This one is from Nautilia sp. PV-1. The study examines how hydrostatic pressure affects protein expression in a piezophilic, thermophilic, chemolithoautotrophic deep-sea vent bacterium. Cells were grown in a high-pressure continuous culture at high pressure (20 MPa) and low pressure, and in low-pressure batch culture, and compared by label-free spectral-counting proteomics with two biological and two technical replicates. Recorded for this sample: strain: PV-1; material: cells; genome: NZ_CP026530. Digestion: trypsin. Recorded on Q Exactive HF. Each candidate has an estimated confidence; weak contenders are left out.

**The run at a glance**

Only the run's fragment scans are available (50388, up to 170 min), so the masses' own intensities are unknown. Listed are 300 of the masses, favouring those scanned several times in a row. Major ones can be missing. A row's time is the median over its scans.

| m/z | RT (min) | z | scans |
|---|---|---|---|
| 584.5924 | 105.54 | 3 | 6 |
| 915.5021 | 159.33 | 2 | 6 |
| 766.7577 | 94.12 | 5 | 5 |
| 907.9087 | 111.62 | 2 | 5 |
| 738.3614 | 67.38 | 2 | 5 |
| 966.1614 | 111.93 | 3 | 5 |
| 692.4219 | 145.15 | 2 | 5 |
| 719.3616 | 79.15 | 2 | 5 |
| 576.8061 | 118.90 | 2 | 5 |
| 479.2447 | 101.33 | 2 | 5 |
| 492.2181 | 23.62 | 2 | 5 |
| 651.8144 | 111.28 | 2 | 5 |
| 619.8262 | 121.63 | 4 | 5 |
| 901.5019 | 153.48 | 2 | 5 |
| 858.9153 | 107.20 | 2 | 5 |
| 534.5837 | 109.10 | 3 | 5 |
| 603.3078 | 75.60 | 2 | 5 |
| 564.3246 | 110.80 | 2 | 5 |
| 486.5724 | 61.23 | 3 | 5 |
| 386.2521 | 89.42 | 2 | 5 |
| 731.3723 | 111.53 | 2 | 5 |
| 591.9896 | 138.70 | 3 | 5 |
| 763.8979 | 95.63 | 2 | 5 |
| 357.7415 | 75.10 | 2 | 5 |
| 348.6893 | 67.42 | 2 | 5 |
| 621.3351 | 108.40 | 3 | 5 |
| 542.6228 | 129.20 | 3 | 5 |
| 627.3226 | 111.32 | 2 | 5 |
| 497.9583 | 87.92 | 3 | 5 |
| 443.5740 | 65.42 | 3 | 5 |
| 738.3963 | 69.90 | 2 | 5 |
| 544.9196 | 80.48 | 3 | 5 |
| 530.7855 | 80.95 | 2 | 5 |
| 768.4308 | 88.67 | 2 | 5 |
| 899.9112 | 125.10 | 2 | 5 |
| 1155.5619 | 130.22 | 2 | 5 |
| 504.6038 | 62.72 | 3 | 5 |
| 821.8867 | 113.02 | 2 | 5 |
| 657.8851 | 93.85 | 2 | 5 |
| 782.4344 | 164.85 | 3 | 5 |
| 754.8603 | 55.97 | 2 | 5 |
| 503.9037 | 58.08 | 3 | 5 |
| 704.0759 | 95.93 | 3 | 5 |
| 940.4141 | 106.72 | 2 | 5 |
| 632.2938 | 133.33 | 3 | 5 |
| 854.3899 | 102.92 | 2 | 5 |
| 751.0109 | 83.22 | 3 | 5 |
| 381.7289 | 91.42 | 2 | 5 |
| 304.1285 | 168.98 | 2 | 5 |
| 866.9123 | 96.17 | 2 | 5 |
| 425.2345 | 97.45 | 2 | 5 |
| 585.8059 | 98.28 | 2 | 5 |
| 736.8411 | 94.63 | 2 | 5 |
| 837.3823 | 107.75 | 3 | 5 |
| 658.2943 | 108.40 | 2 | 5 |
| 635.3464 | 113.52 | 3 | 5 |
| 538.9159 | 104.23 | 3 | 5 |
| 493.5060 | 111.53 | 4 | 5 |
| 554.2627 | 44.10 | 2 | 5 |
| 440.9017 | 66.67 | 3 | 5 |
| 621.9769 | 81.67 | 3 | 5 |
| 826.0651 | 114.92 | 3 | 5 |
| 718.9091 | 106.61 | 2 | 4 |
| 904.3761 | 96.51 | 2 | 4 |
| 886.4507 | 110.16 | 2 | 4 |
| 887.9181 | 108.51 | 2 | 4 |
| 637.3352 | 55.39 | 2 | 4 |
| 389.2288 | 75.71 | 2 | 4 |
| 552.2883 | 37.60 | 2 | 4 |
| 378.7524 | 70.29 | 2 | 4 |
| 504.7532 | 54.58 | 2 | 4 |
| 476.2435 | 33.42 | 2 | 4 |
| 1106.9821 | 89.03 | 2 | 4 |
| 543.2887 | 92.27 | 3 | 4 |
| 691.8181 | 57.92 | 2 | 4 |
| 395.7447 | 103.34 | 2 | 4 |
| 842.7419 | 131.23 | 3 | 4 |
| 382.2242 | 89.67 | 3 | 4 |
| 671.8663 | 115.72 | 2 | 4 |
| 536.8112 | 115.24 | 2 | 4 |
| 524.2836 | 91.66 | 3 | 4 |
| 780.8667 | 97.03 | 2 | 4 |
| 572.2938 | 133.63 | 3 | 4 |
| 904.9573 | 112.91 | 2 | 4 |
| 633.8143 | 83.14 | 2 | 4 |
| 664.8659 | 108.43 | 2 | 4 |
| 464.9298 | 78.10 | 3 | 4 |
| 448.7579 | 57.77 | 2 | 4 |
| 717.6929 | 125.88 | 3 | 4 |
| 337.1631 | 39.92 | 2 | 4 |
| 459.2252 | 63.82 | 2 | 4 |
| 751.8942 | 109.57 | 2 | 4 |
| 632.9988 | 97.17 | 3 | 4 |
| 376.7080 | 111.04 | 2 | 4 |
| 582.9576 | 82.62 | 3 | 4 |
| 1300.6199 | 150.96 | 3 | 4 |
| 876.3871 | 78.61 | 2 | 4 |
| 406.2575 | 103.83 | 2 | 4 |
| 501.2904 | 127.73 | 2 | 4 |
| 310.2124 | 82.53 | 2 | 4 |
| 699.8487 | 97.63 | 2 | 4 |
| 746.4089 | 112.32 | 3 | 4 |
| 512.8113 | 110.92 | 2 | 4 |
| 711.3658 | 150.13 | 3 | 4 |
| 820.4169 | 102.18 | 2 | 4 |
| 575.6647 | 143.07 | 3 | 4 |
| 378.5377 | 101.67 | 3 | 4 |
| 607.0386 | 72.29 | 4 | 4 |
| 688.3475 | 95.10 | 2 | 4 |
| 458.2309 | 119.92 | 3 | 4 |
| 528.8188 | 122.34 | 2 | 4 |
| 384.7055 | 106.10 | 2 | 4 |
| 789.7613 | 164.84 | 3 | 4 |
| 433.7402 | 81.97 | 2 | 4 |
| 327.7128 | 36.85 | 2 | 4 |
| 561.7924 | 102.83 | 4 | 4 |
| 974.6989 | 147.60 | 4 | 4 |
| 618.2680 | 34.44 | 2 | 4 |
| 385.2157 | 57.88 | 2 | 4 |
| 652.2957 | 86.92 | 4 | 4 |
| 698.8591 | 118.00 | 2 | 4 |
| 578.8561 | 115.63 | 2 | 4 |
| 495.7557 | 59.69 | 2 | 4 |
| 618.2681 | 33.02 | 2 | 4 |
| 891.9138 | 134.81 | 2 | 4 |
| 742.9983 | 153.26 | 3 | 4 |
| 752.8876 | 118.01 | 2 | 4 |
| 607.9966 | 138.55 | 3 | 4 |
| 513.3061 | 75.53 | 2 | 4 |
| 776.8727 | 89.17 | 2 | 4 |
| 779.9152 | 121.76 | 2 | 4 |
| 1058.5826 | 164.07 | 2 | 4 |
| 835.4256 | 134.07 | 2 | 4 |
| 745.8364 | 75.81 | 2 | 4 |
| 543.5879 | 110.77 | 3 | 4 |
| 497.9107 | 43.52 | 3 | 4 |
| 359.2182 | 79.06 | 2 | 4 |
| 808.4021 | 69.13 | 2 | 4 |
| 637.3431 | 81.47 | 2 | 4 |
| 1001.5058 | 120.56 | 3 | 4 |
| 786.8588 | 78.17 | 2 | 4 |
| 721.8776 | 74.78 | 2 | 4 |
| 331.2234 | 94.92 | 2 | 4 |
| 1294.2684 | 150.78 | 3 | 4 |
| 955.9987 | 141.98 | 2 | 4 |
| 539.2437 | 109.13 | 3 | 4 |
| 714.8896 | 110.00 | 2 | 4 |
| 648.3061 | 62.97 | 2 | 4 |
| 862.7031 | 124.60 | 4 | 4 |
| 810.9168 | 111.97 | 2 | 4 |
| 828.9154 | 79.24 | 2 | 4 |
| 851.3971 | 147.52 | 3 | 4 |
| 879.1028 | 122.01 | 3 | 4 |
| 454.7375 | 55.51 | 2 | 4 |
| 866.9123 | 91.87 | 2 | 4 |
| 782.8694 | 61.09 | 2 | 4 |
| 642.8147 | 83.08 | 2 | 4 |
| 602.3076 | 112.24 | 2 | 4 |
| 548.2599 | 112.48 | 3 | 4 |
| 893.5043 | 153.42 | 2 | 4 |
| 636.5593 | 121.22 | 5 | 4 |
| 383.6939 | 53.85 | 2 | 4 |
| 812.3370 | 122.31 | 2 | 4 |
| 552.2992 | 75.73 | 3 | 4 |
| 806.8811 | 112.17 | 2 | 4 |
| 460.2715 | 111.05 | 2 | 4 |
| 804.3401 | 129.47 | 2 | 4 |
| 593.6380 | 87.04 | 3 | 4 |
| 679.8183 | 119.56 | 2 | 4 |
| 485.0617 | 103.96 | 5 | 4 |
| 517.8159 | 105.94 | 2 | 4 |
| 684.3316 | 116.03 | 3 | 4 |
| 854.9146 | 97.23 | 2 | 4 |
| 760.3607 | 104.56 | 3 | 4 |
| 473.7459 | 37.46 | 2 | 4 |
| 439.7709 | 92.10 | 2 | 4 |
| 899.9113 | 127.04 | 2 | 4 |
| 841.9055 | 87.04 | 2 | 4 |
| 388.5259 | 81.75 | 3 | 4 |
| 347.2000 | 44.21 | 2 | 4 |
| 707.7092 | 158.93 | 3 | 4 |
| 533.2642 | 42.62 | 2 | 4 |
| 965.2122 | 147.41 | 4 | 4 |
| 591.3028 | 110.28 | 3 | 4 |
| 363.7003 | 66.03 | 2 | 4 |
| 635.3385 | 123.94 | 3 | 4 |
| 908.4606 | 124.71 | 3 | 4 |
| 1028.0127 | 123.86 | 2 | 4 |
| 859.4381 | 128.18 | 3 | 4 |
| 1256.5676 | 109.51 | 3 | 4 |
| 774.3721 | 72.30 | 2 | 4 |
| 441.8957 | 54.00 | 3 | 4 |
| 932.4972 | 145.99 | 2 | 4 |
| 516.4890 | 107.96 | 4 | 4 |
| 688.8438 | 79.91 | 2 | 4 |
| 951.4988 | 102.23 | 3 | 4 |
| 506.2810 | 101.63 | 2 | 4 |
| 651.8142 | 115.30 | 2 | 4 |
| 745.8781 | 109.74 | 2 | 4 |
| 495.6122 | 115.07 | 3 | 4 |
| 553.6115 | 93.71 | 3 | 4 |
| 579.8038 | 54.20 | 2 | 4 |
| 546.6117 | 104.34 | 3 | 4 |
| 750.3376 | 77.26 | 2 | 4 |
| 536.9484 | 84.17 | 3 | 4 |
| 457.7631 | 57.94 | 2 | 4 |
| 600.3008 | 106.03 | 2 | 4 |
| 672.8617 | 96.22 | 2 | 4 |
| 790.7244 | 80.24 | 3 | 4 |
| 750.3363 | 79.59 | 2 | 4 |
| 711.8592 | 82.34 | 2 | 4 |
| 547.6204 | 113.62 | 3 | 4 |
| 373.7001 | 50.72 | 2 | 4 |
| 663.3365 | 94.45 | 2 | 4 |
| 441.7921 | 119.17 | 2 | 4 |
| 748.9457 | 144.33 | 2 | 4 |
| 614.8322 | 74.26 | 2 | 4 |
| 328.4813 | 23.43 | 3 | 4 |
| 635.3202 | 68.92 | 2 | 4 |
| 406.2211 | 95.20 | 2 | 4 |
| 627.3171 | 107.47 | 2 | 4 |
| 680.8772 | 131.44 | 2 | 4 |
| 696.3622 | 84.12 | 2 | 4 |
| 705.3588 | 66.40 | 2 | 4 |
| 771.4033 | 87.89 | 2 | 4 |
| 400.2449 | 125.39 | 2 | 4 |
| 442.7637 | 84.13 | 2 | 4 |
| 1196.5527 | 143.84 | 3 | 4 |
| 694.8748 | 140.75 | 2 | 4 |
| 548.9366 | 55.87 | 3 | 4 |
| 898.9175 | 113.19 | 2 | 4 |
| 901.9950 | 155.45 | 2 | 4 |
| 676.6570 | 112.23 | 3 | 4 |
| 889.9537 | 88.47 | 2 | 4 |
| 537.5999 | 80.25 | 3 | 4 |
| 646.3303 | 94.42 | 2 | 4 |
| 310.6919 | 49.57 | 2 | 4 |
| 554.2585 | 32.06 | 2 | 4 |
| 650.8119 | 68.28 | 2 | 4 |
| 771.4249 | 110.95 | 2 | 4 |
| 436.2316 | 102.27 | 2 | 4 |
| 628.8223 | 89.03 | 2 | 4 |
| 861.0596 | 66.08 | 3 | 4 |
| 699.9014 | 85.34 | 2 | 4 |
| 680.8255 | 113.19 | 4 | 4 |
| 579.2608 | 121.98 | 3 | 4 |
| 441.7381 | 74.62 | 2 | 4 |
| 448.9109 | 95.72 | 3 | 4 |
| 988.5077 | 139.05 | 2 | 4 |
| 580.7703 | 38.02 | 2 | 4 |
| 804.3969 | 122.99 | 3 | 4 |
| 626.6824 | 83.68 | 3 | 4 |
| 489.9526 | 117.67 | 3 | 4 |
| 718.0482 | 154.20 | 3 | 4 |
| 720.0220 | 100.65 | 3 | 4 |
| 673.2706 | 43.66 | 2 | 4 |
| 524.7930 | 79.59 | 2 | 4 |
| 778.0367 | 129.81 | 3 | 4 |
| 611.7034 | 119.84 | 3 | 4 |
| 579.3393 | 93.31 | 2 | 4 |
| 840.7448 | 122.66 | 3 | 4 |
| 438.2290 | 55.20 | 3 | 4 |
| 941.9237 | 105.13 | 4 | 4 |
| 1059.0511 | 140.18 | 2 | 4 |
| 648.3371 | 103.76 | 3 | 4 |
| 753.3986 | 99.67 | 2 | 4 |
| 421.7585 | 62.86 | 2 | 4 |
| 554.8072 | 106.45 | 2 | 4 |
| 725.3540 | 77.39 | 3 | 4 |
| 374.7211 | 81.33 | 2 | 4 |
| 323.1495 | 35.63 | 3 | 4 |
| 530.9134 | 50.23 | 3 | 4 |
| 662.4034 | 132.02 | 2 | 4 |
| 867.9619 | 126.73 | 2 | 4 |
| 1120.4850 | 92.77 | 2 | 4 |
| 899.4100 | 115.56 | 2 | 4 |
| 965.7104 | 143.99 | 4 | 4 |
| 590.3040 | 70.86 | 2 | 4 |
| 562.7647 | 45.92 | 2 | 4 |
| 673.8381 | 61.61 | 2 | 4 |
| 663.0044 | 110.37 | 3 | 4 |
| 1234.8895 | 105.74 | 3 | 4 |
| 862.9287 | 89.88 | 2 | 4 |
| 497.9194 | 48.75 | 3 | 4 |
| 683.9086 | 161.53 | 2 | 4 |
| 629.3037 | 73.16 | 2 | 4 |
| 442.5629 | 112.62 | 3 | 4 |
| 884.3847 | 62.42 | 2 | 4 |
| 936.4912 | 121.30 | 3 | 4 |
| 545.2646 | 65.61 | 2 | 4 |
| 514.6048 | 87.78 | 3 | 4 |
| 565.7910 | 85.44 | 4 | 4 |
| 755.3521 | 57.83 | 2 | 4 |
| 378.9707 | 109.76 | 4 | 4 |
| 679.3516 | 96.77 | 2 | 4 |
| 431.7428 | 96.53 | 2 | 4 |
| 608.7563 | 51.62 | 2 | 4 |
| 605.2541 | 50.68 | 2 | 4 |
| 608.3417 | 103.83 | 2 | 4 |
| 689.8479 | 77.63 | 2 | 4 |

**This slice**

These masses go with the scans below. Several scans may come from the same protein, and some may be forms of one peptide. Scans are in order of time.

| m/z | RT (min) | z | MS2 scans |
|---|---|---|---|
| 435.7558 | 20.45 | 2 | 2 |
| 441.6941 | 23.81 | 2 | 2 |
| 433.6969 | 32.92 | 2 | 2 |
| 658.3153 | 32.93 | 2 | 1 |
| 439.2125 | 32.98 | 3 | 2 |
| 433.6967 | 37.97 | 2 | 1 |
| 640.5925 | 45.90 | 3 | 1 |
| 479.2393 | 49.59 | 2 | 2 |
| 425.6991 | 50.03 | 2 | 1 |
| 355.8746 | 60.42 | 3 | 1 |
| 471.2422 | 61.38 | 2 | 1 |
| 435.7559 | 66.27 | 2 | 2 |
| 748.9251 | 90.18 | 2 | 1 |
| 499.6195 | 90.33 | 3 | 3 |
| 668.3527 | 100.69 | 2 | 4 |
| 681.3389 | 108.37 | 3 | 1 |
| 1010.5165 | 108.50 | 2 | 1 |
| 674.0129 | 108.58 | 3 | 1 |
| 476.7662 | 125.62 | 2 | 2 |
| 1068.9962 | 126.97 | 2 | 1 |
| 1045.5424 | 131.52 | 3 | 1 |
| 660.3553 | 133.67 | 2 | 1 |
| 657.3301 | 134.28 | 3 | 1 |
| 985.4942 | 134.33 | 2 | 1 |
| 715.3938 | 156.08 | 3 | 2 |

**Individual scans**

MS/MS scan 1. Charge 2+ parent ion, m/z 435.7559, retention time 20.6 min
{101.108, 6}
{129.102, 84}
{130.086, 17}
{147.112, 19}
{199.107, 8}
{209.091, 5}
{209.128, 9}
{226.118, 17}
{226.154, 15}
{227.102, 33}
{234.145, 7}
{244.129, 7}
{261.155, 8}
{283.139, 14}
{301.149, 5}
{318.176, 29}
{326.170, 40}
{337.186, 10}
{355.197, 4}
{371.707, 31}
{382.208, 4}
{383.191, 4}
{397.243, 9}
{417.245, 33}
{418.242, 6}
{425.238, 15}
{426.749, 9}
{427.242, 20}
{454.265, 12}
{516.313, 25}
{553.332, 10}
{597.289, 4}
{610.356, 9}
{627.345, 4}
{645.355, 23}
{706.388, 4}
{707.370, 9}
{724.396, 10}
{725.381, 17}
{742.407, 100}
Proposed peptide: KPEVVGNK (confidence 99%)
Protein: Iron-sulfur cluster carrier protein (NAMH_0347, B9L812, Nautilia profundicola)
Peaks accounted for:
m/z 101.11: a1+
m/z 129.10: y1-H2O+
m/z 130.09: y1-NH3+
m/z 147.11: y1+
m/z 199.11: int PE-CO
m/z 209.09: int PE-H2O
m/z 209.13: y4++
m/z 226.15: b2+
m/z 227.10: int PE
m/z 244.13: y2-NH3+
m/z 261.16: y2+
m/z 301.15: y3-NH3+
m/z 318.18: y3+
m/z 326.17: int PEV
m/z 337.19: b3-H2O+
m/z 355.20: b3+
m/z 371.71: y7++
m/z 417.25: y4+
m/z 425.24: int PEVV
m/z 426.75: p-H2O++
m/z 427.24: p-NH3++
m/z 454.27: b4+
m/z 516.31: y5+
m/z 553.33: b5+
m/z 610.36: b6+
m/z 627.35: y6-H2O+
m/z 645.36: y6+
m/z 706.39: b7-H2O+
m/z 707.37: b7-NH3+
m/z 724.40: b7+
m/z 725.38: y7-NH3+
m/z 742.41: y7+

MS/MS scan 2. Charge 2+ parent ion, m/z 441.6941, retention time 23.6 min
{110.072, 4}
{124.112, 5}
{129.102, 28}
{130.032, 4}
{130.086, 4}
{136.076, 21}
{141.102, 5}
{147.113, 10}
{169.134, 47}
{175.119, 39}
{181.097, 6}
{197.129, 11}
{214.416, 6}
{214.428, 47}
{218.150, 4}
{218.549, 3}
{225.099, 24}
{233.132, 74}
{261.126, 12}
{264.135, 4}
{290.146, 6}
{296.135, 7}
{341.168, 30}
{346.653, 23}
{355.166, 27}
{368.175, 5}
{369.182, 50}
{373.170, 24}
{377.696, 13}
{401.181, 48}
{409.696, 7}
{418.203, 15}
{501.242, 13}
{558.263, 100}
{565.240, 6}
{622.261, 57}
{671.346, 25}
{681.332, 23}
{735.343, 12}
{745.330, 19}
Proposed peptide: M[+15.9949]LGM[+15.9949]QDR (confidence 99%)
Protein: Iron-sulfur cluster carrier protein (NAMH_0347, B9L812, Nautilia profundicola)
Peaks accounted for:
m/z 175.12: y1+
m/z 197.13: b2-CH4SO+
m/z 233.13: a2+
m/z 261.13: b2+
m/z 290.15: y2+
m/z 368.18: y6++
m/z 401.18: y3-NH3+
m/z 409.70: p-CH4SO++
m/z 418.20: y3+
m/z 501.24: y4-CH4SO+
m/z 558.26: y5-CH4SO+
m/z 565.24: y4+
m/z 622.26: y5+
m/z 671.35: y6-CH4SO+
m/z 735.34: y6+

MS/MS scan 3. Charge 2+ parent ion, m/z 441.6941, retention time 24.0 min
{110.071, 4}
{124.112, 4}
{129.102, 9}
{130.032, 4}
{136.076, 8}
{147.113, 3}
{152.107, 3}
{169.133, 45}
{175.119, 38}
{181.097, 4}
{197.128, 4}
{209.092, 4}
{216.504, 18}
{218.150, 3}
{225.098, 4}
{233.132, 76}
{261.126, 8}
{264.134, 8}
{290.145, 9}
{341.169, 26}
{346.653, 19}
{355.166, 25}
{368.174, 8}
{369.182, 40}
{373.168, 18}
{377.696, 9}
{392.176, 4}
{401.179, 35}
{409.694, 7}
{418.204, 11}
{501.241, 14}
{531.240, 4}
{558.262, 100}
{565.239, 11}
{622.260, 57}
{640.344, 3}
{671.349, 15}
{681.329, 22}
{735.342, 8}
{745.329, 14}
Same precursor as scan 2 and at about the same time. The peaks in common include that scan's b2+, y1+, y2+, y3+, y4+, y5+, y6+ and y6++.
Proposed peptide: M[+15.9949]LGM[+15.9949]QDR (confidence 99%)
Protein: Iron-sulfur cluster carrier protein (NAMH_0347, B9L812, Nautilia profundicola)
Peaks accounted for:
m/z 175.12: y1+
m/z 197.13: b2-CH4SO+
m/z 233.13: a2+
m/z 261.13: b2+
m/z 290.15: y2+
m/z 368.17: y6++
m/z 401.18: y3-NH3+
m/z 409.69: p-CH4SO++
m/z 418.20: y3+
m/z 501.24: y4-CH4SO+
m/z 558.26: y5-CH4SO+
m/z 565.24: y4+
m/z 622.26: y5+
m/z 671.35: y6-CH4SO+
m/z 735.34: y6+

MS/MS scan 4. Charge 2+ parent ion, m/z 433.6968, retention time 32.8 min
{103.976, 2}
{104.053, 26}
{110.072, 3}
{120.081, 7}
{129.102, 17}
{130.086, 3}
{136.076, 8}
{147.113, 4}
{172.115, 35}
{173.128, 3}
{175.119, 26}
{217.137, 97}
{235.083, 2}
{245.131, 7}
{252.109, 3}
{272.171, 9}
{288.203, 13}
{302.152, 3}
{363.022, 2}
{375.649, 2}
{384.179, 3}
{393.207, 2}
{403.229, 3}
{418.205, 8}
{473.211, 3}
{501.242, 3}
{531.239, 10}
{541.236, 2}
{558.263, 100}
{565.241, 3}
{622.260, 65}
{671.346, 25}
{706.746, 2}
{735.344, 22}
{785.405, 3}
Relative to scan 2, this peptide measures about 15.99 Da lighter. Shared peaks include that scan's y1+, y3+, y4+, y5+ and y6+. Moved by the same mass: scan 2's b2+ to 245.13.
Proposed peptide: MLGM[+15.9949]QDR (confidence 99%)
Protein: Iron-sulfur cluster carrier protein (NAMH_0347, B9L812, Nautilia profundicola)
Peaks accounted for:
m/z 104.05: imm(M)
m/z 175.12: y1+
m/z 217.14: a2+
m/z 245.13: b2+
m/z 302.15: b3+
m/z 418.21: y3+
m/z 501.24: y4-CH4SO+
m/z 558.26: y5-CH4SO+
m/z 565.24: y4+
m/z 622.26: y5+
m/z 671.35: y6-CH4SO+
m/z 735.34: y6+

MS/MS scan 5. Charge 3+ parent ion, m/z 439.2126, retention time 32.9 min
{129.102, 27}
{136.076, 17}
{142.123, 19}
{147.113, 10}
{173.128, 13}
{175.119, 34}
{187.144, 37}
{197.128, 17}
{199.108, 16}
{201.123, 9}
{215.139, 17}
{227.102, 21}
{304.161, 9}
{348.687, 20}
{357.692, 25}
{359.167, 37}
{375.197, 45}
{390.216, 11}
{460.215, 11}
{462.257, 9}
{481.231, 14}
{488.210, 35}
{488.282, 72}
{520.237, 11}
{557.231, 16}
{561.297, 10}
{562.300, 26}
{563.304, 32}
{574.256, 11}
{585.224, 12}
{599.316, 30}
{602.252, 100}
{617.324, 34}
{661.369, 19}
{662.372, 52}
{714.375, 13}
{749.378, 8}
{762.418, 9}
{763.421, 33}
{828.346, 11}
Proposed peptide: RSDENPEIAER (confidence 99%)
Protein: Lysine--tRNA ligase (lysS, B9L9J2, Nautilia profundicola)
Peaks accounted for:
m/z 175.12: y1+
m/z 199.11: int PE-CO
m/z 227.10: int PE
m/z 304.16: y2+
m/z 348.69: y6-H2O++
m/z 357.69: y6++
m/z 359.17: b3+
m/z 375.20: y3+
m/z 460.22: a4+
m/z 488.21: b4+
m/z 488.28: y4+
m/z 574.26: a5+
m/z 585.22: b5-NH3+
m/z 599.32: y5-H2O+
m/z 602.25: b5+
m/z 617.32: y5+
m/z 714.38: y6+
m/z 828.35: b7+

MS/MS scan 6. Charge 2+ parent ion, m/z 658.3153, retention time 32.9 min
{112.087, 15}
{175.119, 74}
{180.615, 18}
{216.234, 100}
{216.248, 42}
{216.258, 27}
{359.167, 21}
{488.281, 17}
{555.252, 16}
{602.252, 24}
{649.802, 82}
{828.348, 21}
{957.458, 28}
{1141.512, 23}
Same neutral mass as scan 5, in a different charge state and at about the same time. The peaks in common include that scan's b3+, b5+, b7+, y1+ and y4+.
Proposed peptide: RSDENPEIAER (confidence 90%)
Protein: Lysine--tRNA ligase (lysS, B9L9J2, Nautilia profundicola)
Peaks accounted for:
m/z 112.09: imm(R-NH3)
m/z 175.12: y1+
m/z 359.17: b3+
m/z 488.28: y4+
m/z 602.25: b5+
m/z 649.80: p-NH3++
m/z 828.35: b7+
m/z 957.46: y8+
m/z 1141.51: b10+

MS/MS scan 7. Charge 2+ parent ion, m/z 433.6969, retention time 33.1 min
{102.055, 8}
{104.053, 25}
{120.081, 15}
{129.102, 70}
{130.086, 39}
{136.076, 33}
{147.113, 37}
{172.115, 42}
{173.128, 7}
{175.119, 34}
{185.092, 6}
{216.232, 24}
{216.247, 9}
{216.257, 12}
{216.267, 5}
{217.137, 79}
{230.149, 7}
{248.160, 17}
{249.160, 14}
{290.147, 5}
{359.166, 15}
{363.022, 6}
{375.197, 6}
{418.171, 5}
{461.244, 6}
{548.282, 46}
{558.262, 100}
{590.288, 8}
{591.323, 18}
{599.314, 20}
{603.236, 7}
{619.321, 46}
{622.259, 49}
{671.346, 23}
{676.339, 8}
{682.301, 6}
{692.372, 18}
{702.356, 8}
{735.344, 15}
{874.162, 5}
Same precursor as scan 4 and at about the same time. The peaks in common include scan 4's y1+, y5+ and y6+.
Proposed peptide: MLGM[+15.9949]QDR (confidence 98%)
Protein: Iron-sulfur cluster carrier protein (NAMH_0347, B9L812, Nautilia profundicola)
Peaks accounted for:
m/z 104.05: imm(M)
m/z 175.12: y1+
m/z 217.14: a2+
m/z 290.15: y2+
m/z 359.17: y6-H2O++
m/z 558.26: y5-CH4SO+
m/z 622.26: y5+
m/z 671.35: y6-CH4SO+
m/z 735.34: y6+

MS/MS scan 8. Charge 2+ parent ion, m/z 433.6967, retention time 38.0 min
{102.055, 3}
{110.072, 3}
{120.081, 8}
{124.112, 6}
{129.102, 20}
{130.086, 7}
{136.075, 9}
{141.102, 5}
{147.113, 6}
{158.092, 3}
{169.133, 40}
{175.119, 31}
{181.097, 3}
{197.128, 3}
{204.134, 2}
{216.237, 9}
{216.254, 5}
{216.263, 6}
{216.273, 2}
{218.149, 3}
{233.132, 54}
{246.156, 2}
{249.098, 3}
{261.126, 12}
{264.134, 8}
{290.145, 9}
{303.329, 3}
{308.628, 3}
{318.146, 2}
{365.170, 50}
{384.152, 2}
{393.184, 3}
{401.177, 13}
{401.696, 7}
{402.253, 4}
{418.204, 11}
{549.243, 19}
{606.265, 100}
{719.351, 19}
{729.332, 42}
Compared with scan 2, this peptide measures about 15.99 Da lighter. The peaks in common include that scan's b2+, y1+, y2+ and y3+. Shifted by that mass: scan 2's y4+ to 549.24, y5+ to 606.27, y6+ to 719.35.
Proposed peptide: M[+15.9949]LGMQDR (confidence 99%)
Protein: Iron-sulfur cluster carrier protein (NAMH_0347, B9L812, Nautilia profundicola)
Peaks accounted for:
m/z 158.09: y1-NH3+
m/z 175.12: y1+
m/z 197.13: b2-CH4SO+
m/z 233.13: a2+
m/z 261.13: b2+
m/z 290.15: y2+
m/z 318.15: b3+
m/z 401.18: y3-NH3+
m/z 401.70: p-CH4SO++
m/z 418.20: y3+
m/z 549.24: y4+
m/z 606.27: y5+
m/z 719.35: y6+

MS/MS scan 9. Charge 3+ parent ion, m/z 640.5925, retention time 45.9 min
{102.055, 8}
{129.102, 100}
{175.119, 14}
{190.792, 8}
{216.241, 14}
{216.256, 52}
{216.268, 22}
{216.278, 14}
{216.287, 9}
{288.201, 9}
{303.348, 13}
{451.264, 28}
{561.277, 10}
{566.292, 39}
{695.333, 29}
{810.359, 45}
Proposed peptide: AKGDEEGM[+15.9949]EM[+15.9949]DEDYIR (confidence 90%)
Protein: Lysine--tRNA ligase (lysS, B9L9J2, Nautilia profundicola)
Peaks accounted for:
m/z 102.06: imm(E)
m/z 175.12: y1+
m/z 288.20: y2+
m/z 451.26: y3+
m/z 566.29: y4+
m/z 695.33: y5+
m/z 810.36: y6+

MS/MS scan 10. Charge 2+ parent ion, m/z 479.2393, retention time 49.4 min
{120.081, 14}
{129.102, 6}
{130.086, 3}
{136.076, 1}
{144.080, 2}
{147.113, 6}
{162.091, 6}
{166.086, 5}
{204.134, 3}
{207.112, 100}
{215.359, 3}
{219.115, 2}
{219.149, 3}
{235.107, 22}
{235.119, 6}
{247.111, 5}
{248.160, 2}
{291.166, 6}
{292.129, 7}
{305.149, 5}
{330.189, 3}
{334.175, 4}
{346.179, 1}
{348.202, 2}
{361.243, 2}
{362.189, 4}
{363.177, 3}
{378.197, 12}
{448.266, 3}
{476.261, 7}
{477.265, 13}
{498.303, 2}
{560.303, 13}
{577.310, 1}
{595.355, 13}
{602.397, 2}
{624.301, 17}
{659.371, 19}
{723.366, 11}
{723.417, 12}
Proposed peptide: SFVM[+15.9949]VSSGK (confidence 99%)
Protein: Iron-sulfur cluster carrier protein (NAMH_0347, B9L812, Nautilia profundicola)
Peaks accounted for:
m/z 120.08: imm(F)
m/z 129.10: y1-H2O+
m/z 130.09: y1-NH3+
m/z 147.11: y1+
m/z 204.13: y2+
m/z 207.11: a2+
m/z 219.12: int VM[+15.9949]-CO
m/z 235.11: b2+
m/z 247.11: int VM[+15.9949]
m/z 291.17: y3+
m/z 330.19: y7-CH4SO++
m/z 334.18: b3+
m/z 346.18: int VM[+15.9949]V
m/z 362.19: y7++
m/z 378.20: y4+
m/z 477.27: y5+
m/z 560.30: y6-CH4SO+
m/z 624.30: y6+
m/z 659.37: y7-CH4SO+
m/z 723.37: y7+
Apparently also in the isolation window: SFGAPHITK [z=2] - y2+ 248.16, b3+ 292.13, y3+ 361.24, y4+ 498.30, y5+ 595.36, y7+ 723.42

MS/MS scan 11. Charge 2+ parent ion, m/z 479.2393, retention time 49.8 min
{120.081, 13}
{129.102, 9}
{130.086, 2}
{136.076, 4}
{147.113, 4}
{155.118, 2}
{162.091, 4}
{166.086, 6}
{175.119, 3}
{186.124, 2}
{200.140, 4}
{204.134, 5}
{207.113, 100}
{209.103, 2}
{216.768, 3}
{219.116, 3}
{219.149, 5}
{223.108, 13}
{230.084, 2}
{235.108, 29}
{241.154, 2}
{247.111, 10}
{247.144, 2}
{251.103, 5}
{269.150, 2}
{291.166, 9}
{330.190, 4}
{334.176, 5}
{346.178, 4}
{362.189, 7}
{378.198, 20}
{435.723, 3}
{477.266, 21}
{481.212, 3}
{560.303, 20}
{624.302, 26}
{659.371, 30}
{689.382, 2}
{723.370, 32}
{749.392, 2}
Same precursor as scan 10 and at about the same time. Recurring here: scan 10's y1+, y2+, y3+, y4+, y5+, y6+, y7+ and y7++.
Proposed peptide: SFVM[+15.9949]VSSGK (confidence 99%)
Protein: Iron-sulfur cluster carrier protein (NAMH_0347, B9L812, Nautilia profundicola)
Peaks accounted for:
m/z 120.08: imm(F)
m/z 129.10: y1-H2O+
m/z 130.09: y1-NH3+
m/z 147.11: y1+
m/z 186.12: y2-H2O+
m/z 204.13: y2+
m/z 207.11: a2+
m/z 219.12: int VM[+15.9949]-CO
m/z 219.15: int FV-CO
m/z 235.11: b2+
m/z 247.11: int VM[+15.9949]
m/z 247.14: int FV
m/z 291.17: y3+
m/z 330.19: y7-CH4SO++
m/z 334.18: b3+
m/z 346.18: int VM[+15.9949]V
m/z 362.19: y7++
m/z 378.20: y4+
m/z 435.72: y8++
m/z 477.27: y5+
m/z 481.21: b4+
m/z 560.30: y6-CH4SO+
m/z 624.30: y6+
m/z 659.37: y7-CH4SO+
m/z 723.37: y7+

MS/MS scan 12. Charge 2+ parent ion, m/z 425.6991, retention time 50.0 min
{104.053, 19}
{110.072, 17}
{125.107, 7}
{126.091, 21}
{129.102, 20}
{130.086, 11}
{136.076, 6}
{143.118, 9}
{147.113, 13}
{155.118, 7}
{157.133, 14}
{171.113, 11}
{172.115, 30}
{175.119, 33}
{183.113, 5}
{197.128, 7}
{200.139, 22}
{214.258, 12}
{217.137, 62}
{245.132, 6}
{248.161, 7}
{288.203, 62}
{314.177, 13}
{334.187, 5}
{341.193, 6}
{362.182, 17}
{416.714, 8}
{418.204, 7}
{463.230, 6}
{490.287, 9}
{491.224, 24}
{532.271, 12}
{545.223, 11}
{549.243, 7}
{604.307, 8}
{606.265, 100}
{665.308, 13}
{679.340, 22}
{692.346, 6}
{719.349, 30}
Compared with scan 8, the neutral mass is about 16.00 Da lighter. Shared peaks include scan 8's y1+, y3+, y4+, y5+ and y6+. Shifted by that mass: scan 8's b2+ to 245.13.
Proposed peptide: MLGMQDR (confidence 99%)
Protein: Iron-sulfur cluster carrier protein (NAMH_0347, B9L812, Nautilia profundicola)
Peaks accounted for:
m/z 104.05: imm(M)
m/z 175.12: y1+
m/z 217.14: a2+
m/z 245.13: b2+
m/z 418.20: y3+
m/z 549.24: y4+
m/z 606.27: y5+
m/z 719.35: y6+

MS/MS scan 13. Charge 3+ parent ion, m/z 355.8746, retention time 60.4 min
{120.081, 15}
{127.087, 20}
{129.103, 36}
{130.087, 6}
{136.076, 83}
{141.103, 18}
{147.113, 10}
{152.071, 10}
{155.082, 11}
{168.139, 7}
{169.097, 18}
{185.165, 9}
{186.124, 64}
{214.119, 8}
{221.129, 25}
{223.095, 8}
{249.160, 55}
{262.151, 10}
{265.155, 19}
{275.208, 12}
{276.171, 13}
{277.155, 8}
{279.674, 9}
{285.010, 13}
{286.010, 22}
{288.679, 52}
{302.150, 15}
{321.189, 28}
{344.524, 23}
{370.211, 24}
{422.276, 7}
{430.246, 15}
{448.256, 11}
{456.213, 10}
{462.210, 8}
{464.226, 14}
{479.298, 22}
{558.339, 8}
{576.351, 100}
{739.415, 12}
Proposed peptide: NVIYPGFKK (confidence 99%)
Protein: Iron-sulfur cluster carrier protein (NAMH_0347, B9L812, Nautilia profundicola)
Peaks accounted for:
m/z 120.08: imm(F)
m/z 127.09: int PG-CO
m/z 129.10: y1-H2O+
m/z 130.09: y1-NH3+
m/z 136.08: imm(Y)
m/z 147.11: y1+
m/z 155.08: int PG
m/z 186.12: a2+
m/z 214.12: b2+
m/z 249.16: int IY-CO
m/z 275.21: y2+
m/z 276.17: int FK
m/z 277.16: int IY
m/z 288.68: y5++
m/z 302.15: int PGF
m/z 370.21: y6++
m/z 422.28: y3+
m/z 430.25: int PGFK
m/z 479.30: y4+
m/z 576.35: y5+
m/z 739.42: y6+

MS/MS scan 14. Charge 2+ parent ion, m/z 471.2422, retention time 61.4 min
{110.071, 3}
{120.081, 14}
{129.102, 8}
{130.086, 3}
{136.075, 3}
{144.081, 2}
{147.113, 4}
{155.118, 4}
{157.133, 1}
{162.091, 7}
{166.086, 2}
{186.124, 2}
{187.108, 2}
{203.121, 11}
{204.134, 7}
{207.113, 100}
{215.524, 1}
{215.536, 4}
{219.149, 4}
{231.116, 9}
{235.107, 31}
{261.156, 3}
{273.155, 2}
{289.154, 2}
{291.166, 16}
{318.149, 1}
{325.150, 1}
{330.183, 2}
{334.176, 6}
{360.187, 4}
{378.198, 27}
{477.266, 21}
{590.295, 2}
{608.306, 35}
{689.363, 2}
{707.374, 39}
Compared with scan 10, this peptide measures about 15.99 Da lighter. The peaks in common include scan 10's b2+, b3+, y1+, y2+, y3+, y4+ and y5+. Moved by the same mass: that scan's y6+ to 608.31, y7+ to 707.37.
Proposed peptide: SFVMVSSGK (confidence 99%)
Protein: Iron-sulfur cluster carrier protein (NAMH_0347, B9L812, Nautilia profundicola)
Peaks accounted for:
m/z 120.08: imm(F)
m/z 129.10: y1-H2O+
m/z 130.09: y1-NH3+
m/z 147.11: y1+
m/z 186.12: y2-H2O+
m/z 187.11: y2-NH3+
m/z 203.12: int VM-CO
m/z 204.13: y2+
m/z 207.11: a2+
m/z 231.12: int VM
m/z 235.11: b2+
m/z 273.16: y3-H2O+
m/z 291.17: y3+
m/z 318.15: int MVS
m/z 330.18: int VMV
m/z 334.18: b3+
m/z 360.19: y4-H2O+
m/z 378.20: y4+
m/z 477.27: y5+
m/z 590.30: y6-H2O+
m/z 608.31: y6+
m/z 689.36: y7-H2O+
m/z 707.37: y7+

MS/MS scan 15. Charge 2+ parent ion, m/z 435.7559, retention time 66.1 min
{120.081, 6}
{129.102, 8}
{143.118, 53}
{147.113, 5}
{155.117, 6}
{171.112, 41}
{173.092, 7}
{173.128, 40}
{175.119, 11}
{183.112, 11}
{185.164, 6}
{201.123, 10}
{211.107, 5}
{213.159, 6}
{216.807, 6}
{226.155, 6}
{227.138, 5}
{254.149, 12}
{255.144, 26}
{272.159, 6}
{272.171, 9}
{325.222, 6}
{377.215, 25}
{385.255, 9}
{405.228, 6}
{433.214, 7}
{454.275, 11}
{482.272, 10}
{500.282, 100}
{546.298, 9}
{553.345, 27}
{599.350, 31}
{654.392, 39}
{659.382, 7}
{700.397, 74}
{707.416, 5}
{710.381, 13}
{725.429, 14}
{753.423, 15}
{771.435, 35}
The same precursor as scan 1, but 45 min later. Recurring here: scan 1's b2+, b4+, b5+ and y1+.
Proposed peptide: KPEVVGNK (confidence 90%)
Protein: Iron-sulfur cluster carrier protein (NAMH_0347, B9L812, Nautilia profundicola)
Peaks accounted for:
m/z 129.10: y1-H2O+
m/z 147.11: y1+
m/z 226.16: b2+
m/z 454.28: b4+
m/z 553.35: b5+

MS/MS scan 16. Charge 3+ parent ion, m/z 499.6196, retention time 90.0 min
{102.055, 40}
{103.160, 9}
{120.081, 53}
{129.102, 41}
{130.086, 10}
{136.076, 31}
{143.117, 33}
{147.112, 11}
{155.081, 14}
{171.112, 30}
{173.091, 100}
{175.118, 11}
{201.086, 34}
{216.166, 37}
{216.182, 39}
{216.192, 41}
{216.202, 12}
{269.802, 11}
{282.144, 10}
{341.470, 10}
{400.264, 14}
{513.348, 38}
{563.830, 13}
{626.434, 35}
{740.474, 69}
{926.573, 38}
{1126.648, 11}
Proposed peptide: AEGIEASVNIIRPK (confidence 99%)
Protein: Iron-sulfur cluster carrier protein (NAMH_0347, B9L812, Nautilia profundicola)
Peaks accounted for:
m/z 102.06: imm(E)
m/z 129.10: y1-H2O+
m/z 130.09: y1-NH3+
m/z 143.12: int GI-CO
m/z 147.11: y1+
m/z 171.11: int GI
m/z 173.09: a2+
m/z 201.09: b2+
m/z 400.26: y3+
m/z 513.35: y4+
m/z 563.83: y10++
m/z 626.43: y5+
m/z 740.47: y6+
m/z 926.57: y8+
m/z 1126.65: y10+

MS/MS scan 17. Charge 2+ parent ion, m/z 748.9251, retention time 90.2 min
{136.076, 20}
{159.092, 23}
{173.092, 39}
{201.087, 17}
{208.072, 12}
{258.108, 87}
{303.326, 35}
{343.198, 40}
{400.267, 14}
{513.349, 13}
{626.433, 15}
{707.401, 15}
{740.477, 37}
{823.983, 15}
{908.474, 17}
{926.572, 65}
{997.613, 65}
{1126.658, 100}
Same neutral mass as scan 16, at another charge and at about the same time. Shared peaks include that scan's b2+, y3+, y4+, y5+, y6+, y8+ and y10+.
Proposed peptide: AEGIEASVNIIRPK (confidence 99%)
Protein: Iron-sulfur cluster carrier protein (NAMH_0347, B9L812, Nautilia profundicola)
Peaks accounted for:
m/z 173.09: a2+
m/z 201.09: b2+
m/z 258.11: b3+
m/z 400.27: y3+
m/z 513.35: y4+
m/z 626.43: y5+
m/z 740.48: y6+
m/z 926.57: y8+
m/z 997.61: y9+
m/z 1126.66: y10+

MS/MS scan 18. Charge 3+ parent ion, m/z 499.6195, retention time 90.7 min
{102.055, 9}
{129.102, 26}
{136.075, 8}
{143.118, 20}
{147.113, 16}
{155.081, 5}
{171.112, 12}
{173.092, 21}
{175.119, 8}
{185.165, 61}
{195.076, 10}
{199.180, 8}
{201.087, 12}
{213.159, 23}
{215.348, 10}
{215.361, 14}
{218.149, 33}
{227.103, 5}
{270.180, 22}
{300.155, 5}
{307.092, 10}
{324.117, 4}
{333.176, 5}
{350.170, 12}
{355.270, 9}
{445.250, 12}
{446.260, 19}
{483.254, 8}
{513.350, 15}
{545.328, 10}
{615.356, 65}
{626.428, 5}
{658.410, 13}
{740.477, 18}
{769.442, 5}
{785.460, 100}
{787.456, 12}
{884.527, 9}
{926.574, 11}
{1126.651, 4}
The same precursor as scan 16. Shared peaks include that scan's b2+, y1+, y4+, y5+, y6+, y8+ and y10+.
Proposed peptide: AEGIEASVNIIRPK (confidence 99%)
Protein: Iron-sulfur cluster carrier protein (NAMH_0347, B9L812, Nautilia profundicola)
Peaks accounted for:
m/z 102.06: imm(E)
m/z 129.10: y1-H2O+
m/z 147.11: y1+
m/z 173.09: a2+
m/z 201.09: b2+
m/z 513.35: y4+
m/z 626.43: y5+
m/z 740.48: y6+
m/z 926.57: y8+
m/z 1126.65: y10+
Apparently also in the isolation window: IVGIGIVNGR [z=2] - y1+ 175.12, b2+ 213.16, b3+ 270.18, y4+ 445.25, y6+ 615.36, y8+ 785.46, y9+ 884.53

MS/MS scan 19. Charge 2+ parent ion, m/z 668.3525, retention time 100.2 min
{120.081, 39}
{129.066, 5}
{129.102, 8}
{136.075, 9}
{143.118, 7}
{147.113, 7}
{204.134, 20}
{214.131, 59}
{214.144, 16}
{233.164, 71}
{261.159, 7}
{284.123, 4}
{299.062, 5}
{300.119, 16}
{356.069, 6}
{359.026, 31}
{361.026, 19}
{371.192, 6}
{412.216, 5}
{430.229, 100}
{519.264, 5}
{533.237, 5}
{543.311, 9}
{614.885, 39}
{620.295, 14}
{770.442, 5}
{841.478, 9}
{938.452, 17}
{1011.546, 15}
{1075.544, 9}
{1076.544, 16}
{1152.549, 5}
Proposed peptide: FISM[+15.9949]ANLLPEGK (confidence 99%)
Protein: Iron-sulfur cluster carrier protein (NAMH_0347, B9L812, Nautilia profundicola)
Peaks accounted for:
m/z 120.08: imm(F)
m/z 129.10: y1-H2O+
m/z 147.11: y1+
m/z 204.13: y2+
m/z 233.16: a2+
m/z 261.16: b2+
m/z 284.12: int PEG
m/z 412.22: y4-H2O+
m/z 430.23: y4+
m/z 543.31: y5+
m/z 770.44: y7+
m/z 841.48: y8+
m/z 1011.55: y10-CH4SO+
m/z 1075.54: y10+

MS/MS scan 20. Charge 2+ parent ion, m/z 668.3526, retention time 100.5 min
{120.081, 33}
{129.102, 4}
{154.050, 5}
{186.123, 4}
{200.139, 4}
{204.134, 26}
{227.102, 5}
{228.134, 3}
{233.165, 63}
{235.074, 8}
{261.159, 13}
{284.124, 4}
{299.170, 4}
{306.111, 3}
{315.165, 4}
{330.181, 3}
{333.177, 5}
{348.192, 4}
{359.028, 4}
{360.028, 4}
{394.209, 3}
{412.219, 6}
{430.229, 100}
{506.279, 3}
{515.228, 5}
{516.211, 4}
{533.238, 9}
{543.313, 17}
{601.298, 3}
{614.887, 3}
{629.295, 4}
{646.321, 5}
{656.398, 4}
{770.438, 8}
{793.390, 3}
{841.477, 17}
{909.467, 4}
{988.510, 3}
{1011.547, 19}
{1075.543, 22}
Same precursor as scan 19 and at about the same time. The peaks in common include scan 19's b2+, y2+, y4+, y5+, y7+, y8+ and y10+.
Proposed peptide: FISM[+15.9949]ANLLPEGK (confidence 99%)
Protein: Iron-sulfur cluster carrier protein (NAMH_0347, B9L812, Nautilia profundicola)
Peaks accounted for:
m/z 120.08: imm(F)
m/z 129.10: y1-H2O+
m/z 186.12: y2-H2O+
m/z 200.14: int NL-CO
m/z 204.13: y2+
m/z 227.10: int PE
m/z 228.13: int NL
m/z 233.17: a2+
m/z 235.07: int SM[+15.9949]
m/z 261.16: b2+
m/z 284.12: int PEG
m/z 299.17: int ANL
m/z 306.11: int SM[+15.9949]A
m/z 315.17: y3-H2O+
m/z 330.18: b3-H2O+
m/z 333.18: y3+
m/z 348.19: b3+
m/z 412.22: y4-H2O+
m/z 430.23: y4+
m/z 543.31: y5+
m/z 656.40: y6+
m/z 770.44: y7+
m/z 793.39: b7+
m/z 841.48: y8+
m/z 988.51: y9+
m/z 1011.55: y10-CH4SO+
m/z 1075.54: y10+

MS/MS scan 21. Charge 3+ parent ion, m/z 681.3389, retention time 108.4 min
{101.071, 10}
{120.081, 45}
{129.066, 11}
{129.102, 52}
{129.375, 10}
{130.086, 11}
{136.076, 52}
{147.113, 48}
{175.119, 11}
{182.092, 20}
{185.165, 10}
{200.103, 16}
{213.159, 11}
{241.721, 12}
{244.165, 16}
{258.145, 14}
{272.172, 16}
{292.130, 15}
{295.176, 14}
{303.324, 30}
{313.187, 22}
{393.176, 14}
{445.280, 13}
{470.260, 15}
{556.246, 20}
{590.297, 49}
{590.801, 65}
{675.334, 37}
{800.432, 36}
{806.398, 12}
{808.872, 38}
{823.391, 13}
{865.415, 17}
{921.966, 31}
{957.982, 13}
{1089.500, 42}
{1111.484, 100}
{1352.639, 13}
Proposed peptide: QAIITYQIPSTDDEVAQK, carrying a sodium ion in place of a proton (+21.982 Da) at an undetermined site (confidence 40%)
Protein: Iron-sulfur cluster carrier protein (NAMH_0347, B9L812, Nautilia profundicola), if the peptide is right
Peaks accounted for:
m/z 101.07: a1+
m/z 129.10: y1-H2O+
m/z 130.09: y1-NH3+
m/z 136.08: imm(Y)
m/z 147.11: y1+
m/z 182.09: b2-H2O+
m/z 200.10: b2+
m/z 258.15: y2-NH3+
m/z 292.13: int YQ
m/z 295.18: b3-H2O+
m/z 313.19: b3+
m/z 393.18: int TYQ
m/z 445.28: y4+
m/z 556.25: y10++
m/z 675.33: p-H2O+++
m/z 800.43: b7-H2O+
m/z 808.87: y14++
m/z 865.42: y15++
m/z 921.97: y16++
m/z 1111.48: y10+
m/z 1352.64: y12+

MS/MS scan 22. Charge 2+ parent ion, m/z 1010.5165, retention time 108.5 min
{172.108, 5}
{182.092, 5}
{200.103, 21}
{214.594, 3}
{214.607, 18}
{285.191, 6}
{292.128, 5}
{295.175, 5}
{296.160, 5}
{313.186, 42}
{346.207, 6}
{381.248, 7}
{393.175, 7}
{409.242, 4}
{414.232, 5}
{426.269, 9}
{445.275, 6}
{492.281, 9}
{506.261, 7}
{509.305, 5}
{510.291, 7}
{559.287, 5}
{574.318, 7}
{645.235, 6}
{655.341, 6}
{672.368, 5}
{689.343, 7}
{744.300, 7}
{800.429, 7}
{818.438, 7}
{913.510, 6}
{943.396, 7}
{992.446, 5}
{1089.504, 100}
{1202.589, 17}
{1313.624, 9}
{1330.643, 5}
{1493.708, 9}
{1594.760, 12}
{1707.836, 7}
Proposed peptide: QAIITYQIPSTDDEVAQK (confidence 99%)
Protein: Iron-sulfur cluster carrier protein (NAMH_0347, B9L812, Nautilia profundicola)
Peaks accounted for:
m/z 172.11: a2+
m/z 182.09: b2-H2O+
m/z 200.10: b2+
m/z 285.19: a3+
m/z 292.13: int YQ
m/z 295.18: b3-H2O+
m/z 296.16: b3-NH3+
m/z 313.19: b3+
m/z 346.21: y3+
m/z 393.18: int TYQ
m/z 409.24: b4-NH3+
m/z 426.27: b4+
m/z 445.28: y4+
m/z 506.26: int ITYQ
m/z 509.31: b5-H2O+
m/z 510.29: b5-NH3+
m/z 574.32: y5+
m/z 645.24: int PSTDDE
m/z 672.37: b6-H2O+
m/z 689.34: y6+
m/z 800.43: b7-H2O+
m/z 818.44: b7+
m/z 913.51: b8-H2O+
m/z 992.45: y9+
m/z 1089.50: y10+
m/z 1202.59: y11+
m/z 1313.62: y12-NH3+
m/z 1330.64: y12+
m/z 1493.71: y13+
m/z 1594.76: y14+
m/z 1707.84: y15+

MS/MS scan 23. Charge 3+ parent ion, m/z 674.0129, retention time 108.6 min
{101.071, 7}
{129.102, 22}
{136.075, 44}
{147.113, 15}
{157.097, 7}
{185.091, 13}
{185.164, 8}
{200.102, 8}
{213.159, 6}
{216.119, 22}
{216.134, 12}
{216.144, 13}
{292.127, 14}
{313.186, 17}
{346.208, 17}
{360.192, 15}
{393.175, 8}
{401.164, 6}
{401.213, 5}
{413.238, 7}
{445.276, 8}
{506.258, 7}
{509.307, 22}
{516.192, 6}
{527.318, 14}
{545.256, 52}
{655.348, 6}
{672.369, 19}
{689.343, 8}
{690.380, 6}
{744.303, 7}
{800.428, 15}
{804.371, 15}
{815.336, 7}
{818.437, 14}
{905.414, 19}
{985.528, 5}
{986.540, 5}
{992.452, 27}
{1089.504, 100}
Same neutral mass as scan 22, in a different charge state and at about the same time. Recurring here: that scan's b2+, b3+, b7+, y3+, y4+, y6+, y9+ and y10+.
Proposed peptide: QAIITYQIPSTDDEVAQK (confidence 99%)
Protein: Iron-sulfur cluster carrier protein (NAMH_0347, B9L812, Nautilia profundicola)
Peaks accounted for:
m/z 101.07: a1+
m/z 129.10: y1-H2O+
m/z 136.08: imm(Y)
m/z 147.11: y1+
m/z 157.10: int PS-CO
m/z 185.09: int PS
m/z 200.10: b2+
m/z 292.13: int YQ
m/z 313.19: b3+
m/z 346.21: y3+
m/z 393.18: int TYQ
m/z 401.16: int PSTD
m/z 445.28: y4+
m/z 506.26: int ITYQ
m/z 509.31: b5-H2O+
m/z 516.19: int PSTDD
m/z 527.32: b5+
m/z 545.26: y10++
m/z 672.37: b6-H2O+
m/z 689.34: y6+
m/z 690.38: b6+
m/z 800.43: b7-H2O+
m/z 804.37: y7+
m/z 818.44: b7+
m/z 905.41: y8+
m/z 992.45: y9+
m/z 1089.50: y10+

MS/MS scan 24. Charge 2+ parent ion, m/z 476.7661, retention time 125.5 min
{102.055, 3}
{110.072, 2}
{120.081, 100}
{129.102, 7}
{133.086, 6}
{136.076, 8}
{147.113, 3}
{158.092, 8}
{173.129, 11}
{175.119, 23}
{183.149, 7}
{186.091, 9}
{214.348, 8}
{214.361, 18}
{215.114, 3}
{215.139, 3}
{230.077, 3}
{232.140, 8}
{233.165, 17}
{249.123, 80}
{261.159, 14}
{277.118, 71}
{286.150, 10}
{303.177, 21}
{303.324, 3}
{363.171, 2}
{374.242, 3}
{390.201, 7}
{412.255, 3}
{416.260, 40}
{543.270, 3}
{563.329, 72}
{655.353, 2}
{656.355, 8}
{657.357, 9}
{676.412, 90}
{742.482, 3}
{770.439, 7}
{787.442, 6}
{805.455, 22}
Proposed peptide: FELFIAGR (confidence 99%)
Protein: Lysine--tRNA ligase (lysS, B9L9J2, Nautilia profundicola)
Peaks accounted for:
m/z 102.06: imm(E)
m/z 120.08: imm(F)
m/z 158.09: y1-NH3+
m/z 175.12: y1+
m/z 215.11: y2-NH3+
m/z 232.14: y2+
m/z 233.17: int LF-CO
m/z 249.12: a2+
m/z 261.16: int LF
m/z 277.12: b2+
m/z 286.15: y3-NH3+
m/z 303.18: y3+
m/z 374.24: int LFI
m/z 390.20: b3+
m/z 416.26: y4+
m/z 563.33: y5+
m/z 676.41: y6+
m/z 787.44: y7-H2O+
m/z 805.46: y7+

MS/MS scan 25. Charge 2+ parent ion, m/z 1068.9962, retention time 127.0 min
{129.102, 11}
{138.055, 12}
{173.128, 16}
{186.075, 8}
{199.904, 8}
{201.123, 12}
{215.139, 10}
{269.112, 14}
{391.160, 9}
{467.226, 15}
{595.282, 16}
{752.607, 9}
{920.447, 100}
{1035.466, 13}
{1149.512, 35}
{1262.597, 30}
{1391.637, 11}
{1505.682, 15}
Proposed peptide: EIANGFNELNDPLDQYER (confidence 90%)
Protein: Lysine--tRNA ligase (lysS, B9L9J2, Nautilia profundicola)
Peaks accounted for:
m/z 215.14: a2+
m/z 391.16: int FNE
m/z 467.23: y3+
m/z 595.28: y4+
m/z 920.45: y7+
m/z 1035.47: y8+
m/z 1149.51: y9+
m/z 1262.60: y10+
m/z 1391.64: y11+
m/z 1505.68: y12+

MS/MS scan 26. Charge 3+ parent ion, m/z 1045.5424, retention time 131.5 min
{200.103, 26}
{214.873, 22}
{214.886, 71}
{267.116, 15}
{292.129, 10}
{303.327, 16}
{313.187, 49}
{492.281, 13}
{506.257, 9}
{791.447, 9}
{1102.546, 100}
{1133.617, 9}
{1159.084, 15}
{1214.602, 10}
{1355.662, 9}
Proposed peptide: none found

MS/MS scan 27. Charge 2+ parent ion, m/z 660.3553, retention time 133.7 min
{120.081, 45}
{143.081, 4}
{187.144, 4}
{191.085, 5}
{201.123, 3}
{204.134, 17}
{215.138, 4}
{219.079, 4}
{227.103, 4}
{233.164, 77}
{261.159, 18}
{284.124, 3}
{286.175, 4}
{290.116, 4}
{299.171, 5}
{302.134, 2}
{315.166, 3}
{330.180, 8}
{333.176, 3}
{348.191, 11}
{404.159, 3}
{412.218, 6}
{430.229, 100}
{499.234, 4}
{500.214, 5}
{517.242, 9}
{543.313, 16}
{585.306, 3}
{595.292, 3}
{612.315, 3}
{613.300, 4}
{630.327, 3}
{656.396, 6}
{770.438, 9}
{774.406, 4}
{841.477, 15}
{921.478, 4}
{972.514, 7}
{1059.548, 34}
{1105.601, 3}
Compared with scan 19, the neutral mass is about 15.99 Da lighter. Shared peaks include that scan's b2+, y2+, y4+, y5+, y7+ and y8+. Moved by the same mass: scan 19's y10+ to 1059.55.
Proposed peptide: FISMANLLPEGK (confidence 99%)
Protein: Iron-sulfur cluster carrier protein (NAMH_0347, B9L812, Nautilia profundicola)
Peaks accounted for:
m/z 120.08: imm(F)
m/z 191.09: int SM-CO
m/z 201.12: int IS
m/z 204.13: y2+
m/z 219.08: int SM
m/z 227.10: int PE
m/z 233.16: a2+
m/z 261.16: b2+
m/z 284.12: int PEG
m/z 290.12: int SMA
m/z 299.17: int ANL
m/z 315.17: y3-H2O+
m/z 330.18: b3-H2O+
m/z 333.18: y3+
m/z 348.19: b3+
m/z 404.16: int SMAN
m/z 412.22: y4-H2O+
m/z 430.23: y4+
m/z 543.31: y5+
m/z 656.40: y6+
m/z 770.44: y7+
m/z 841.48: y8+
m/z 972.51: y9+
m/z 1059.55: y10+

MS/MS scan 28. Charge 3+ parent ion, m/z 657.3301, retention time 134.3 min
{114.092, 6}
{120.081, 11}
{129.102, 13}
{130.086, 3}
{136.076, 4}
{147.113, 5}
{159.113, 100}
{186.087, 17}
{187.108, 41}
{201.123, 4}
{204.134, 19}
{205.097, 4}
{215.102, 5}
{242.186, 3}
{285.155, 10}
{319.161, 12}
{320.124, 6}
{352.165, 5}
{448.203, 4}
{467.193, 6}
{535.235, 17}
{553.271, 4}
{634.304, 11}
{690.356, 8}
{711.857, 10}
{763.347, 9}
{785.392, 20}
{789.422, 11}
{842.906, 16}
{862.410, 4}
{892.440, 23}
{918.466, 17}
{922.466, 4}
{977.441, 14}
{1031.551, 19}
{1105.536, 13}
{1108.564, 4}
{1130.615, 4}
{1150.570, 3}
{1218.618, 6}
Proposed peptide: SVVDFGFVKDIEVSEDGK (confidence 99%)
Protein: Iron-sulfur cluster carrier protein (NAMH_0347, B9L812, Nautilia profundicola)
Peaks accounted for:
m/z 120.08: imm(F)
m/z 129.10: y1-H2O+
m/z 130.09: y1-NH3+
m/z 147.11: y1+
m/z 159.11: a2+
m/z 187.11: b2+
m/z 204.13: y2+
m/z 205.10: int FG
m/z 215.10: int VD
m/z 319.16: y3+
m/z 320.12: int DFG
m/z 352.17: int FGF
m/z 448.20: y4+
m/z 467.19: int DFGF
m/z 535.24: y5+
m/z 634.30: y6+
m/z 711.86: y13++
m/z 763.35: y7+
m/z 785.39: y14++
m/z 842.91: y15++
m/z 892.44: y16++
m/z 1218.62: y11+

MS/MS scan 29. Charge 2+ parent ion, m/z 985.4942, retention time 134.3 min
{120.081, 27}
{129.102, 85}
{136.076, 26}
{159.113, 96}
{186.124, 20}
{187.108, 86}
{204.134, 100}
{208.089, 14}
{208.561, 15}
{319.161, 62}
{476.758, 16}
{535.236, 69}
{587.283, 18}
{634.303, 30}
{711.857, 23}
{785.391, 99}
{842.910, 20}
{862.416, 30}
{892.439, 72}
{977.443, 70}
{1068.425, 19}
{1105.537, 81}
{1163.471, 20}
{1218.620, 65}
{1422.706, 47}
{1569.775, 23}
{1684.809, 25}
The same neutral mass as scan 28, in a different charge state and at about the same time. Shared peaks include that scan's y3+, y5+, y6+, y11+, y13++, y14++, y15++ and y16++.
Proposed peptide: SVVDFGFVKDIEVSEDGK (confidence 99%)
Protein: Iron-sulfur cluster carrier protein (NAMH_0347, B9L812, Nautilia profundicola)
Peaks accounted for:
m/z 120.08: imm(F)
m/z 129.10: y1-H2O+
m/z 159.11: a2+
m/z 186.12: y2-H2O+
m/z 187.11: b2+
m/z 204.13: y2+
m/z 319.16: y3+
m/z 535.24: y5+
m/z 587.28: b6-H2O+
m/z 634.30: y6+
m/z 711.86: y13++
m/z 785.39: y14++
m/z 842.91: y15++
m/z 892.44: y16++
m/z 1218.62: y11+
m/z 1422.71: y13+
m/z 1569.78: y14+
m/z 1684.81: y15+

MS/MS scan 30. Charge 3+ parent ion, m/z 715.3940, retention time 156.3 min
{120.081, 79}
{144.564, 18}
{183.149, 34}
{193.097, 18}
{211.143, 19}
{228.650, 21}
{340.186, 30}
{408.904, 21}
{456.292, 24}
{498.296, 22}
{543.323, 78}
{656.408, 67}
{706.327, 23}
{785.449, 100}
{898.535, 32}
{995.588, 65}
Proposed peptide: LIDPTFVTDFPIEISPLAR (confidence 90%)
Protein: Lysine--tRNA ligase (lysS, B9L9J2, Nautilia profundicola)
Peaks accounted for:
m/z 120.08: imm(F)
m/z 183.15: int PI-CO
m/z 211.14: int PI
m/z 228.65: y4++
m/z 340.19: int PIE
m/z 456.29: y4+
m/z 498.30: y9++
m/z 543.32: y5+
m/z 656.41: y6+
m/z 785.45: y7+
m/z 898.54: y8+
m/z 995.59: y9+

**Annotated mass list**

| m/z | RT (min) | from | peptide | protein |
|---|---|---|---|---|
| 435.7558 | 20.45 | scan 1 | KPEVVGNK | Iron-sulfur cluster carrier protein (B9L812) |
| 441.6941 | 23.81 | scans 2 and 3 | M[+15.9949]LGM[+15.9949]QDR | Iron-sulfur cluster carrier protein (B9L812) |
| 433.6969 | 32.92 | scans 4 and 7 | MLGM[+15.9949]QDR | Iron-sulfur cluster carrier protein (B9L812) |
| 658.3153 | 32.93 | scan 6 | RSDENPEIAER | lysS |
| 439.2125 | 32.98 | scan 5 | RSDENPEIAER | lysS |
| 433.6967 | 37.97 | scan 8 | M[+15.9949]LGMQDR | Iron-sulfur cluster carrier protein (B9L812) |
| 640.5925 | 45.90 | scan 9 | AKGDEEGM[+15.9949]EM[+15.9949]DEDYIR | lysS |
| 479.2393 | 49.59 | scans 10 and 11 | SFVM[+15.9949]VSSGK | Iron-sulfur cluster carrier protein (B9L812) |
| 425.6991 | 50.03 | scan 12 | MLGMQDR | Iron-sulfur cluster carrier protein (B9L812) |
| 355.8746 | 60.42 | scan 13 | NVIYPGFKK | Iron-sulfur cluster carrier protein (B9L812) |
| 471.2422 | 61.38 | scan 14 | SFVMVSSGK | Iron-sulfur cluster carrier protein (B9L812) |
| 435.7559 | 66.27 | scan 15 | KPEVVGNK | Iron-sulfur cluster carrier protein (B9L812) |
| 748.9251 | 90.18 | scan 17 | AEGIEASVNIIRPK | Iron-sulfur cluster carrier protein (B9L812) |
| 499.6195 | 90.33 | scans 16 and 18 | AEGIEASVNIIRPK | Iron-sulfur cluster carrier protein (B9L812) |
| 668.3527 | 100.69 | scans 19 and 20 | FISM[+15.9949]ANLLPEGK | Iron-sulfur cluster carrier protein (B9L812) |
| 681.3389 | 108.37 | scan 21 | QAIITYQIPSTDDEVAQK and a sodium ion in place of a proton (+21.982 Da), position not fixed by the fragments (only a guess) | Iron-sulfur cluster carrier protein (B9L812), if the peptide is right |
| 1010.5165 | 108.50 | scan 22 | QAIITYQIPSTDDEVAQK | Iron-sulfur cluster carrier protein (B9L812) |
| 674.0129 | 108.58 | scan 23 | QAIITYQIPSTDDEVAQK | Iron-sulfur cluster carrier protein (B9L812) |
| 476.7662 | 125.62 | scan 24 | FELFIAGR | lysS |
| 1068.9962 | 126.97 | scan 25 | EIANGFNELNDPLDQYER | lysS |
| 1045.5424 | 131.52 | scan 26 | unlabelled | - |
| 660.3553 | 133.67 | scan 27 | FISMANLLPEGK | Iron-sulfur cluster carrier protein (B9L812) |
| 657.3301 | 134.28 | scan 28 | SVVDFGFVKDIEVSEDGK | Iron-sulfur cluster carrier protein (B9L812) |
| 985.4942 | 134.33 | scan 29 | SVVDFGFVKDIEVSEDGK | Iron-sulfur cluster carrier protein (B9L812) |
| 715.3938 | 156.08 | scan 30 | LIDPTFVTDFPIEISPLAR | lysS |

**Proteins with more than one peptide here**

- Scans 1, 2, 3, 4, 7, 8, 10, 11, 12, 13, 14, 15, 16, 17, 18, 19, 20, 22, 23, 27, 28 and 29: 8 peptides of Iron-sulfur cluster carrier protein (NAMH_0347, B9L812, Nautilia profundicola). These scans cover residues 11-55, 66-79, 97-105, 143-157 and 168-179 of its 371 residues. Scan 21 may belong here too.
- Scans 5, 6, 9, 24, 25 and 30: 5 peptides of Lysine--tRNA ligase (lysS, B9L9J2, Nautilia profundicola). These scans cover residues 372-427 and 436-451 of its 502 residues.